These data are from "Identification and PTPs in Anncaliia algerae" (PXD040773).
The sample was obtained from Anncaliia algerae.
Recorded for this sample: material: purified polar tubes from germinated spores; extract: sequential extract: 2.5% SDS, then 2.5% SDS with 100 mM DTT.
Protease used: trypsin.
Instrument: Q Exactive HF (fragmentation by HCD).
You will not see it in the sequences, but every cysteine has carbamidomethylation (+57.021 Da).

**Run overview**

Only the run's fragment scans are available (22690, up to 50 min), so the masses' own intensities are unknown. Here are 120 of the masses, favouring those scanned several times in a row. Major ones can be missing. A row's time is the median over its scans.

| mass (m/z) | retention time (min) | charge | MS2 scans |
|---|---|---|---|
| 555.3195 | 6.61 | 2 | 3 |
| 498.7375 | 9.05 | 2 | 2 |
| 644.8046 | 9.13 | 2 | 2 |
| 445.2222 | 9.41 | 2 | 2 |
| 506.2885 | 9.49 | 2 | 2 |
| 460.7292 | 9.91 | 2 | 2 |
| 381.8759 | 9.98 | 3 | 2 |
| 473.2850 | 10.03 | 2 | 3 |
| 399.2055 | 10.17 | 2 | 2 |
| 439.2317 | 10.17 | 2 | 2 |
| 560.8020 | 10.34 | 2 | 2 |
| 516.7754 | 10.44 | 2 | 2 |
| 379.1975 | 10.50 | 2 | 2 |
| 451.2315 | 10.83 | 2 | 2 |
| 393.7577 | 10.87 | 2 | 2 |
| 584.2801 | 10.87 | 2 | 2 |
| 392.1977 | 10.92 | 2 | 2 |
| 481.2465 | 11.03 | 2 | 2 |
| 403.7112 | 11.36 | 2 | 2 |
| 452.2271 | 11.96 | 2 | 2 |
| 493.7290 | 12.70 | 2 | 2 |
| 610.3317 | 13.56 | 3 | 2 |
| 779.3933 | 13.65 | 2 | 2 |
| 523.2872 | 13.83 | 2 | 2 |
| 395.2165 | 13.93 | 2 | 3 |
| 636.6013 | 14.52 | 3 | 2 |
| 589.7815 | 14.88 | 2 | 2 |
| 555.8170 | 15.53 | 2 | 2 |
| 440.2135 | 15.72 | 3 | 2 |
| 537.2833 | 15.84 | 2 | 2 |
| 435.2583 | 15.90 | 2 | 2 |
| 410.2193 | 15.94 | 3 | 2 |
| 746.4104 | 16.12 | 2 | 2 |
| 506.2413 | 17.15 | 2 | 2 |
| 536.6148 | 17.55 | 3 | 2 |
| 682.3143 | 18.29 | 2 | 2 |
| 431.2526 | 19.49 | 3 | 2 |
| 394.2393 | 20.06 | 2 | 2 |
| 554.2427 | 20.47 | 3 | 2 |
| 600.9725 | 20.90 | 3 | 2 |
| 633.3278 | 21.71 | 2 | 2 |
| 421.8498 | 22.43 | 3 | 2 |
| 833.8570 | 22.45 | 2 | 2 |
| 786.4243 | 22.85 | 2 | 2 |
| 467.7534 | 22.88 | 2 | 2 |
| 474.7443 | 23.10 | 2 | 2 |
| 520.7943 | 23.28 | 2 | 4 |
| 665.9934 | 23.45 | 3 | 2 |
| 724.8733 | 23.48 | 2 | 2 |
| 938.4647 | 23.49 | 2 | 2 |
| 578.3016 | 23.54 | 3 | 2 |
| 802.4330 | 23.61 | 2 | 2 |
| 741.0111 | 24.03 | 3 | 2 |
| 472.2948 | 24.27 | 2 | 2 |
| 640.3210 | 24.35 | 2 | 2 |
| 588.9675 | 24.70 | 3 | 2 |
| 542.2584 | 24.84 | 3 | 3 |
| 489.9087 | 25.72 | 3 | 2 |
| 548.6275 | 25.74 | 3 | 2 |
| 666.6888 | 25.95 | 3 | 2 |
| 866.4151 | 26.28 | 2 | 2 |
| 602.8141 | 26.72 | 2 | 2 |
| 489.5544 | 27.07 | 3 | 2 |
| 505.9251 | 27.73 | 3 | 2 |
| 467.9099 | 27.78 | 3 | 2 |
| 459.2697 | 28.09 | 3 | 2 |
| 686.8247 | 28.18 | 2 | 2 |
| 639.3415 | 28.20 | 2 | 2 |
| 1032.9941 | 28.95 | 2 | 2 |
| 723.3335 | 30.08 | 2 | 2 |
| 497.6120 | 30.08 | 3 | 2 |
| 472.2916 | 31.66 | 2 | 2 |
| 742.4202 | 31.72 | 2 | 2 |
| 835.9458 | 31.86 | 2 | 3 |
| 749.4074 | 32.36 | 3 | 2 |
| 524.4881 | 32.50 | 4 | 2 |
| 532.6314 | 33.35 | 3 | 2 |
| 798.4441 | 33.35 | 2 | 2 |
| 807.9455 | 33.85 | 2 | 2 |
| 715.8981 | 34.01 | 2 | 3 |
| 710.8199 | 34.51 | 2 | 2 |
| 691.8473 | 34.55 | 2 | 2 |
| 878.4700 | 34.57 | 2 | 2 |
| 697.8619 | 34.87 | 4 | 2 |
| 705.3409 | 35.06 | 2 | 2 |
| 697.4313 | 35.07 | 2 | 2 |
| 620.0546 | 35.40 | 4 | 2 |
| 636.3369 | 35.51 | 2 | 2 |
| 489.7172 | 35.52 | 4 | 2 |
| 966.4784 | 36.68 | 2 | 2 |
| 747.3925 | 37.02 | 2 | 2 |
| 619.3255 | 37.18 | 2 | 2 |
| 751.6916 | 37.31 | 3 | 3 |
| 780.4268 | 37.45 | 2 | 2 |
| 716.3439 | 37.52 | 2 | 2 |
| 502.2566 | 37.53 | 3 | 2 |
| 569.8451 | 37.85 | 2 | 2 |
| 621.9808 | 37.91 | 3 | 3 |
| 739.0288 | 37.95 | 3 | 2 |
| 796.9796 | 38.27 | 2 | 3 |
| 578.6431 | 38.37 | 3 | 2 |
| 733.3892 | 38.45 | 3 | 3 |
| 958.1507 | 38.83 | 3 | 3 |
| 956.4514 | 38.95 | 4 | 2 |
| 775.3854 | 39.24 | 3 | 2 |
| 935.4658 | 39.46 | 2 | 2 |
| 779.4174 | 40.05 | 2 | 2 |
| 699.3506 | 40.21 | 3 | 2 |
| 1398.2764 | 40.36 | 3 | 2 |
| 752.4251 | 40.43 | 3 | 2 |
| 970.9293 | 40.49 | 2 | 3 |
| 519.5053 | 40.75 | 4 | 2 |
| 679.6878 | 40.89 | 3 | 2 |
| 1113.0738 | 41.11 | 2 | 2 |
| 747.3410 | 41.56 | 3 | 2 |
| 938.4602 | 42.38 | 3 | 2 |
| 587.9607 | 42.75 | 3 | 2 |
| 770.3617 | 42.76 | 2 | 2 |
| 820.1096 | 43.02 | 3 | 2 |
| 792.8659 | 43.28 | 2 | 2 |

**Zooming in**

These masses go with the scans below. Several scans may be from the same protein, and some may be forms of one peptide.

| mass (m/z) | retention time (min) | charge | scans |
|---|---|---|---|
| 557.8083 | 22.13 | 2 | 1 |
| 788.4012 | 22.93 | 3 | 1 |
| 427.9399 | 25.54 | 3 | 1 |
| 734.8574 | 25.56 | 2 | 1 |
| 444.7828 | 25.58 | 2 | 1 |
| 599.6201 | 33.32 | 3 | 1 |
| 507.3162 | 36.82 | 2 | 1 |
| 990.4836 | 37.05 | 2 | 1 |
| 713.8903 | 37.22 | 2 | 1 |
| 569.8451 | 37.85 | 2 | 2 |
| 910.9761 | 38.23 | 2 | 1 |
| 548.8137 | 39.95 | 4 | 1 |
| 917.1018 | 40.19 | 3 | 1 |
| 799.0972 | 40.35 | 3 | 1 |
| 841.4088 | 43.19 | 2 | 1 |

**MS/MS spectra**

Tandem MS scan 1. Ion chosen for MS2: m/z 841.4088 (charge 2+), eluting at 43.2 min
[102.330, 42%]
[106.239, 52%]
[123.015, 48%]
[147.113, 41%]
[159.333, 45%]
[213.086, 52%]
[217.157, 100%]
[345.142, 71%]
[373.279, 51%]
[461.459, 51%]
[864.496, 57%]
Explained peaks:
m/z 147.113: y1
m/z 213.086: b2-H2O
m/z 345.142: b3
m/z 373.279: y3
m/z 864.496: y7
Best match: [Acetyl]-STNYFYFESQLLK [0.90]

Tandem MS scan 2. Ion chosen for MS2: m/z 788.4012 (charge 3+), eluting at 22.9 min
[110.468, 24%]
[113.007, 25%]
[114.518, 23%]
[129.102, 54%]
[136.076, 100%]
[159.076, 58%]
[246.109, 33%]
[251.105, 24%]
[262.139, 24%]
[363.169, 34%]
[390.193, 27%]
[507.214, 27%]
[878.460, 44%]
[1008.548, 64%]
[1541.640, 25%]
Explained peaks:
m/z 129.102: y1-H2O
m/z 136.076: imm Y
m/z 159.076: b2
m/z 246.109: b3
m/z 251.105: internal SY
m/z 262.139: y2
m/z 390.193: y4
m/z 878.460: y16 2+
m/z 1008.548: y10
Best match: TGSYAQDDYIIKPHVTALGADK [0.90]

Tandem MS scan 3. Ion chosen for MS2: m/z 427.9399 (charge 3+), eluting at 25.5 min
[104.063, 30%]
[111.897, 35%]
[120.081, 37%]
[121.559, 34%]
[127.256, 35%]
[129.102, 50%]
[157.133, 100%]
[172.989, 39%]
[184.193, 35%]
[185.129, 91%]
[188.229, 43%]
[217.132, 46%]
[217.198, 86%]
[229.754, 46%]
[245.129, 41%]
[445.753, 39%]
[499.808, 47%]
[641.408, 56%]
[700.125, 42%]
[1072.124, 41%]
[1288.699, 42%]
Explained peaks:
m/z 120.081: imm F
m/z 157.133: a2
m/z 185.129: b2
m/z 499.808: y8 2+
m/z 641.408: b6
Best match: ALVPFIIKPQR [0.90]

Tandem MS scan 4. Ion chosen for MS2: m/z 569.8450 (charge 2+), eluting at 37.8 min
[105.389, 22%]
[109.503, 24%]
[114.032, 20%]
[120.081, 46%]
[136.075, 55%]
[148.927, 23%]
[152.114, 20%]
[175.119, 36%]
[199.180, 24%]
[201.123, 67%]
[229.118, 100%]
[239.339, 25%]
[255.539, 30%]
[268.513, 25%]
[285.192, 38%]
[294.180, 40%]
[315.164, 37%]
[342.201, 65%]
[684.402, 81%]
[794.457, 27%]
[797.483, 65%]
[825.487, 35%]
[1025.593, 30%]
Explained peaks:
m/z 175.119: y1
m/z 201.123: a2
m/z 229.118: b2
m/z 285.192: y5 2+
m/z 342.201: b3
m/z 684.402: y6
m/z 797.483: y7
m/z 1025.593: y9
Best match: IDILDPALLR [0.99]

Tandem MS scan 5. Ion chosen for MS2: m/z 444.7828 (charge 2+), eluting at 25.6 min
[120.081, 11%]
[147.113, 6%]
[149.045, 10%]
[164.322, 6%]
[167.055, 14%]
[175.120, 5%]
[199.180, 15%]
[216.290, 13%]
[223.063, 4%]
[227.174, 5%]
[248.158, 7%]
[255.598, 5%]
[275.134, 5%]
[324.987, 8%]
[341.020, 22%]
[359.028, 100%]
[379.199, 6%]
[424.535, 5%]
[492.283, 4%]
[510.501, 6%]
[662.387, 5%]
Explained peaks:
m/z 147.113: y1
m/z 199.180: a2
m/z 227.174: b2
m/z 248.158: y2
m/z 379.199: y3
m/z 492.283: y4
m/z 662.387: y6
Best match: LLVAIMTK [0.99]

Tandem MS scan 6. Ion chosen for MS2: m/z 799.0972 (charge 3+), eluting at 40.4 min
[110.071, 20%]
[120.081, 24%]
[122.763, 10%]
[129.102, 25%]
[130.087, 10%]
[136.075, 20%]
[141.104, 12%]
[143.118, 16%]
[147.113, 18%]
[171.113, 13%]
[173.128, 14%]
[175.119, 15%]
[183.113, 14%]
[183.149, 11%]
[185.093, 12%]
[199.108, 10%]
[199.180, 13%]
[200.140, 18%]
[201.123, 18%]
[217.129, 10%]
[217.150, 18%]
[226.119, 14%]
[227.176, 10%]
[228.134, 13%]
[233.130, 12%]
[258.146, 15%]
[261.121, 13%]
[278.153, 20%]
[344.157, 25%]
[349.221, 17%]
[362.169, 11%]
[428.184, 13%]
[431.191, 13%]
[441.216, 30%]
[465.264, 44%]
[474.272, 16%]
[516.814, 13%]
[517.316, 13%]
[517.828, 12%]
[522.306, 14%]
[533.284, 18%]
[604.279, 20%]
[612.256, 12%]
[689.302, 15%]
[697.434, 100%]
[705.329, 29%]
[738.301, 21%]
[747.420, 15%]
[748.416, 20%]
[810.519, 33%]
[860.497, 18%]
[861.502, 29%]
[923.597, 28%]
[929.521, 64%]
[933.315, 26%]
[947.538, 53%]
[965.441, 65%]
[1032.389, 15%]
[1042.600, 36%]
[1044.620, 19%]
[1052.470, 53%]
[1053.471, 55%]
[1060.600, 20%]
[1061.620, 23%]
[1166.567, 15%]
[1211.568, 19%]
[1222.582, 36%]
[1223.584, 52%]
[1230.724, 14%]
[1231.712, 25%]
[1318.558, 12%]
Explained peaks:
m/z 110.071: imm H
m/z 129.102: a2
m/z 130.087: y1-NH3
m/z 136.075: imm Y
m/z 143.118: internal LG-CO
m/z 147.113: y1
m/z 171.113: internal LG
m/z 173.128: internal LS-CO
m/z 183.113: internal LS-H2O
m/z 185.093: internal SP
m/z 199.180: internal LL-CO
m/z 201.123: internal LS
m/z 226.119: internal GPA
m/z 227.176: internal LL
m/z 233.130: internal PY-CO
m/z 258.146: internal GIS
m/z 261.121: internal PY
m/z 278.153: y2
m/z 344.157: y5-H2O 2+
m/z 362.169: internal PYT
m/z 428.184: internal YTY
m/z 441.216: y3
m/z 465.264: b10-H2O 2+
m/z 474.272: b10 2+
m/z 533.284: b6
m/z 604.279: y4
m/z 705.329: y5
m/z 747.420: b8
m/z 860.497: b9
m/z 929.521: b10-H2O
m/z 947.538: b10
m/z 965.441: y7
m/z 1042.600: b11-H2O
m/z 1052.470: y8
m/z 1053.471: y8 iso1
m/z 1060.600: b11
m/z 1222.582: y10
m/z 1223.584: y10 iso1
m/z 1230.724: b13
Best match: VGPAHATLLSLLGISPYTYYMK [0.99]
Likely interfering peptide: DRDNDSDDVESNLLLPAGIALR (3+, m/z 800.07): y1 175.119, y7 697.434, y8 810.519, b8 933.315, b9 1032.389

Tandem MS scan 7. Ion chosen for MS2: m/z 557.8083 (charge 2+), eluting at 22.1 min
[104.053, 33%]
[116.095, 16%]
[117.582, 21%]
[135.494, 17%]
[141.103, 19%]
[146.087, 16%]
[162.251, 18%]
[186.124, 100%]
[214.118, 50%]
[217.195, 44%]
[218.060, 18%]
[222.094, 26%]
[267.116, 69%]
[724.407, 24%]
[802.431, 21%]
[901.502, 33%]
Explained peaks:
m/z 186.124: a2
m/z 214.118: b2
m/z 802.431: y7
m/z 901.502: y8
Best match: NVVLEDIANK [0.60]

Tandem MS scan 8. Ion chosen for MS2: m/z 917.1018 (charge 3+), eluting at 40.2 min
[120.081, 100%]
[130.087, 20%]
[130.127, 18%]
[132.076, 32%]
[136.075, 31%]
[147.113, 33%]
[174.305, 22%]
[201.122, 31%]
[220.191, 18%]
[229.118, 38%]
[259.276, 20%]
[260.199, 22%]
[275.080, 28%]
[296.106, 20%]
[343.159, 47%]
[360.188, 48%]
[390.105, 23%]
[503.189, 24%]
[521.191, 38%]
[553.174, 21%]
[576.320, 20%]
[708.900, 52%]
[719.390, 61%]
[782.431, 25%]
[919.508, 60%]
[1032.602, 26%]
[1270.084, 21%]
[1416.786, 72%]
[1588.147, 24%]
Explained peaks:
m/z 120.081: imm F
m/z 130.087: y1-NH3
m/z 136.075: imm Y
m/z 147.113: y1
m/z 201.122: a2
m/z 229.118: b2
m/z 260.199: y2
m/z 275.080: internal NC
m/z 343.159: b3
m/z 390.105: internal DNC
m/z 503.189: b4
m/z 553.174: internal DNCY
m/z 708.900: y13 2+
m/z 719.390: y6
m/z 782.431: y14 2+
m/z 919.508: y8
m/z 1032.602: y9
m/z 1416.786: y13
Best match: IDNCYDEEFFPSSILSISKDEIK [0.90]

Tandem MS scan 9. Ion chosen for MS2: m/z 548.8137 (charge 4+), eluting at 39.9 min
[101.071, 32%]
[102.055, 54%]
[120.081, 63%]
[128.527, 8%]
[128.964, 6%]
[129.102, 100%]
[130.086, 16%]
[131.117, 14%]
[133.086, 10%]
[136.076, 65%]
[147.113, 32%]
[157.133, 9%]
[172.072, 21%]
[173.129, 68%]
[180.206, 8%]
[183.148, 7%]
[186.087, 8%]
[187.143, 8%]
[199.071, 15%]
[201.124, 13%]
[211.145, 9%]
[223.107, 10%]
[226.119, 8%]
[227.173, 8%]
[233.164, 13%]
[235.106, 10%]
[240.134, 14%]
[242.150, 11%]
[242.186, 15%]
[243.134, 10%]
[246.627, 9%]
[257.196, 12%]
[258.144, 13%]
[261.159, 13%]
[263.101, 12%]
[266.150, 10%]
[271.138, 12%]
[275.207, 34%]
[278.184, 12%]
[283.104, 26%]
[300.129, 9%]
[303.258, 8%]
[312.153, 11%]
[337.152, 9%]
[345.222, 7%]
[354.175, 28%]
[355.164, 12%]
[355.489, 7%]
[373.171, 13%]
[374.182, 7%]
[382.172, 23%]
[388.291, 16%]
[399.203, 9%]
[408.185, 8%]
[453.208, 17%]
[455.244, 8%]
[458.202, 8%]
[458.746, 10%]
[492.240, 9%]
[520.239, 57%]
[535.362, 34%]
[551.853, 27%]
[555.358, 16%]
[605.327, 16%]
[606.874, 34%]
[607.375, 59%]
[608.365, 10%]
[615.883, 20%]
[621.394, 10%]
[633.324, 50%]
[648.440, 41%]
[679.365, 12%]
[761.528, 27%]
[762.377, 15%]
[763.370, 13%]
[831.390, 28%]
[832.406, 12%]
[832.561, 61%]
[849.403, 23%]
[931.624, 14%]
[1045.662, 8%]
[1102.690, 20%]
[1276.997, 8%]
Explained peaks:
m/z 101.071: imm Q
m/z 102.055: imm E
m/z 120.081: imm F
m/z 129.102: y1-H2O
m/z 130.086: y1-NH3
m/z 147.113: y1
m/z 172.072: internal GN
m/z 173.129: internal SI-CO
m/z 186.087: internal QG
m/z 201.124: internal SI
m/z 227.173: internal LL
m/z 233.164: internal FI-CO
m/z 235.106: internal DF-CO
m/z 240.134: b2-H2O
m/z 242.150: internal IQ
m/z 242.186: internal LK
m/z 243.134: internal IE
m/z 257.196: y2-H2O
m/z 258.144: b2
m/z 261.159: internal FI
m/z 263.101: internal DF
m/z 271.138: internal GNV
m/z 275.207: y2
m/z 300.129: internal QGN
m/z 355.164: b3-H2O
m/z 373.171: b3
m/z 388.291: y3
m/z 520.239: b4
m/z 535.362: y4
m/z 551.853: y10 2+
m/z 605.327: a5
m/z 607.375: y11-NH3 2+
m/z 615.883: y11 2+
m/z 633.324: b5
m/z 648.440: y5
m/z 761.528: y6
m/z 762.377: b6
m/z 831.390: b7-H2O
m/z 832.561: y7
m/z 849.403: b7
m/z 931.624: y8
m/z 1045.662: y9
m/z 1102.690: y10
Best match: KEDFIESIQGNVALLFLKK [0.99]

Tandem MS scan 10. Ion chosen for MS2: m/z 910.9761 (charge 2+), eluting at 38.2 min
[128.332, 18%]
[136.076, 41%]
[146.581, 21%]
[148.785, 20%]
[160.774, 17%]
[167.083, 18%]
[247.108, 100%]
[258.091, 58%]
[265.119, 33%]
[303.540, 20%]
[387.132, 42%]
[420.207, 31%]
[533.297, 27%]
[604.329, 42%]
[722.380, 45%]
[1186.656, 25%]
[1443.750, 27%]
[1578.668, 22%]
Explained peaks:
m/z 136.076: imm Y
m/z 247.108: b2-H2O
m/z 258.091: internal PC
m/z 265.119: b2
m/z 387.132: internal PCE
m/z 420.207: y4
m/z 533.297: y5
m/z 604.329: y6
m/z 722.380: y13 2+
m/z 1186.656: y11
m/z 1443.750: y13
Best match: YTLPCEINLLAIDASK [0.90]

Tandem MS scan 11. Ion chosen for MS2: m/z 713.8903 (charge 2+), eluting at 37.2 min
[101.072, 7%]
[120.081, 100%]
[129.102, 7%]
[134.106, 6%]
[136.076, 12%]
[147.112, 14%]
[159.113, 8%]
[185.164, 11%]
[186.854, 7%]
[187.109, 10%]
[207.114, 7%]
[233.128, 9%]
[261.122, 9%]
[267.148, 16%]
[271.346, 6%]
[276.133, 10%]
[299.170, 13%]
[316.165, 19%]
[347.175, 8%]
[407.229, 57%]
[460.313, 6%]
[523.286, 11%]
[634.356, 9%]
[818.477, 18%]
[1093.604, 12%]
Explained peaks:
m/z 101.072: imm Q
m/z 120.081: imm F
m/z 129.102: y1-H2O
m/z 136.076: imm Y
m/z 147.112: y1
m/z 159.113: a2
m/z 187.109: b2
m/z 233.128: internal PY-CO
m/z 261.122: internal PY
m/z 276.133: internal FQ
m/z 299.170: internal ALN
m/z 316.165: b3-H2O
m/z 407.229: y3
m/z 634.356: y5
m/z 818.477: y7
m/z 1093.604: y9
Best match: VSFFQALNIPYK [0.99]

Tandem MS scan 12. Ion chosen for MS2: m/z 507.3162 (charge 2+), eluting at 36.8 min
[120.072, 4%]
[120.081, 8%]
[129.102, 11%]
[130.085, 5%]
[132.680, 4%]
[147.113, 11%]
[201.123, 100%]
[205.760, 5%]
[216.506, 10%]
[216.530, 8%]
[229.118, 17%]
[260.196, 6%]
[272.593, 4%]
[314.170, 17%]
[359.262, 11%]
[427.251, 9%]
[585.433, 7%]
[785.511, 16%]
Explained peaks:
m/z 129.102: y1-H2O
m/z 130.085: y1-NH3
m/z 147.113: y1
m/z 201.123: a2
m/z 229.118: b2
m/z 260.196: y2
m/z 314.170: internal IAE
m/z 359.262: y3
m/z 585.433: y5
m/z 785.511: y7
Best match: DIAELIVIK [0.99]

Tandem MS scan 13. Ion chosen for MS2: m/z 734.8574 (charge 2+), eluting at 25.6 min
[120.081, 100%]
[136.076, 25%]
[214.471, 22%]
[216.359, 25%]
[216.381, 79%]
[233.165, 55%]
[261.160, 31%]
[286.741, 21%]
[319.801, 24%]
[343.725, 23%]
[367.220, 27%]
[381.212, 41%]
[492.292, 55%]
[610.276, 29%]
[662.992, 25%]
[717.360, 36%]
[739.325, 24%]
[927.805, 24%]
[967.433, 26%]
Explained peaks:
m/z 120.081: imm F
m/z 233.165: a2
m/z 261.160: b2
m/z 381.212: y3
m/z 610.276: y5
m/z 739.325: y6
Best match: FLNQNLENDFSK [0.90]

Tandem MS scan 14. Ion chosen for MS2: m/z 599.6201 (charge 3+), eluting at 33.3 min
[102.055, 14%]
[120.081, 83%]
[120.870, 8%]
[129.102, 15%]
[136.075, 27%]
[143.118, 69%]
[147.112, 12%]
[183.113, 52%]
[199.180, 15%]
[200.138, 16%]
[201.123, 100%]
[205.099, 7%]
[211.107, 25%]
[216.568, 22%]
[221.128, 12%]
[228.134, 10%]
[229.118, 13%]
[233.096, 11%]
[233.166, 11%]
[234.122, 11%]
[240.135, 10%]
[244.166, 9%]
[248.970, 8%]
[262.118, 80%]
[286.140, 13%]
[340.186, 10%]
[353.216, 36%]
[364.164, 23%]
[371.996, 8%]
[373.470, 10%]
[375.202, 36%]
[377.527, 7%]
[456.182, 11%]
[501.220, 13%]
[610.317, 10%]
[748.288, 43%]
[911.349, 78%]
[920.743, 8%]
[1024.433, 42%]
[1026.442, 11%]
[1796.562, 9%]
Explained peaks:
m/z 102.055: a1
m/z 120.081: imm F
m/z 129.102: y1-H2O
m/z 136.075: imm Y
m/z 147.112: y1
m/z 200.138: internal NL-CO
m/z 201.123: a2
m/z 211.107: b2-H2O
m/z 228.134: internal NL
m/z 229.118: b2
m/z 234.122: internal FN-CO
m/z 262.118: internal FN
m/z 286.140: b3
m/z 364.164: y3
m/z 375.202: internal IFN
m/z 456.182: y7 2+
m/z 501.220: y4
m/z 748.288: y6
m/z 911.349: y7
m/z 1024.433: y8
Best match: EVGIFNLLYSCHGCK [0.99]

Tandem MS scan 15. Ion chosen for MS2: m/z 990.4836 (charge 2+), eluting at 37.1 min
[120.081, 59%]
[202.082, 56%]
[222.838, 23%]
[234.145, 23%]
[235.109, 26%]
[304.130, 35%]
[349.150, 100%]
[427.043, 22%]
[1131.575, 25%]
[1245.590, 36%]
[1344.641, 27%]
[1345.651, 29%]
Explained peaks:
m/z 120.081: imm F
m/z 202.082: b2
m/z 234.145: y2
m/z 235.109: internal SF
m/z 349.150: b3
m/z 1131.575: y9
m/z 1245.590: y10
m/z 1344.641: y11
m/z 1345.651: y11 iso1
Best match: NSFSSIVNYSIEYELSK [0.90]

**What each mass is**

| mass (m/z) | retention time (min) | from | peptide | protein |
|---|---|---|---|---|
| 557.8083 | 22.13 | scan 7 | NVVLEDIANK (uncertain) | 26S proteasome regulatory subunit 8 homolog (A0A059F2B6), if the peptide is right |
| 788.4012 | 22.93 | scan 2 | TGSYAQDDYIIKPHVTALGADK | Large ribosomal subunit protein uL10-like insertion domain-containing protein (A0A059F278) |
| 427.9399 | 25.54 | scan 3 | ALVPFIIKPQR | Uncharacterized protein (A0A059F349) |
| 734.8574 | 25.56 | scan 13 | FLNQNLENDFSK | Uncharacterized protein (A0A059F349) |
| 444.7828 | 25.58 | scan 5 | LLVAIMTK | Uncharacterized protein (A0A059F349) |
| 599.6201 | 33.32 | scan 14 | EVGIFNLLYSCHGCK | DUF866 domain-containing protein (A0A059F5N4) |
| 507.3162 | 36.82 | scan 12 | DIAELIVIK | Large ribosomal subunit protein uL10-like insertion domain-containing protein (A0A059F278) |
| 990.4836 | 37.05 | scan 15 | NSFSSIVNYSIEYELSK | DUF866 domain-containing protein (A0A059F5N4) |
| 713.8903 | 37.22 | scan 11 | VSFFQALNIPYK | Large ribosomal subunit protein uL10-like insertion domain-containing protein (A0A059F278) |
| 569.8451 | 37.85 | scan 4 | IDILDPALLR | 26S proteasome regulatory subunit 8 homolog (A0A059F2B6) |
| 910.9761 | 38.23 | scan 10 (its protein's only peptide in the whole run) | YTLPCEINLLAIDASK | Thioredoxin domain-containing protein (A0A059F4Q0) (rests on one peptide) |
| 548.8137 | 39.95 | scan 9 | KEDFIESIQGNVALLFLKK | Large ribosomal subunit protein uL10-like insertion domain-containing protein (A0A059F278) |
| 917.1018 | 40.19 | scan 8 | IDNCYDEEFFPSSILSISKDEIK | Large ribosomal subunit protein uL10-like insertion domain-containing protein (A0A059F278) |
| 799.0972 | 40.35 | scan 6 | VGPAHATLLSLLGISPYTYYMK | Large ribosomal subunit protein uL10-like insertion domain-containing protein (A0A059F278) |
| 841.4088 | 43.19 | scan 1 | [Acetyl]-STNYFYFESQLLK | 26S proteasome regulatory subunit 8 homolog (A0A059F2B6) |

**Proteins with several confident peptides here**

- Scans 1 and 4: 2 peptides of 26S proteasome regulatory subunit 8 homolog (H312_01335, A0A059F2B6). These scans cover residues 2-14 and 279-288 of its 387 residues. Scan 7 may belong here too.
- Scans 2, 6, 8, 9, 11 and 12: 6 peptides of Large ribosomal subunit protein uL10-like insertion domain-containing protein (H312_01363, A0A059F278). These scans cover residues 53-61, 74-92, 117-150 and 171-215 of its 261 residues.
- Scans 3, 5 and 13: 3 peptides of Uncharacterized protein (H312_01184, A0A059F349). These scans cover residues 8-18, 159-170 and 341-348 of its 598 residues.
- Scans 14 and 15: 2 peptides of DUF866 domain-containing protein (H312_00304, A0A059F5N4). These scans cover residues 51-65 and 153-169 of its 169 residues.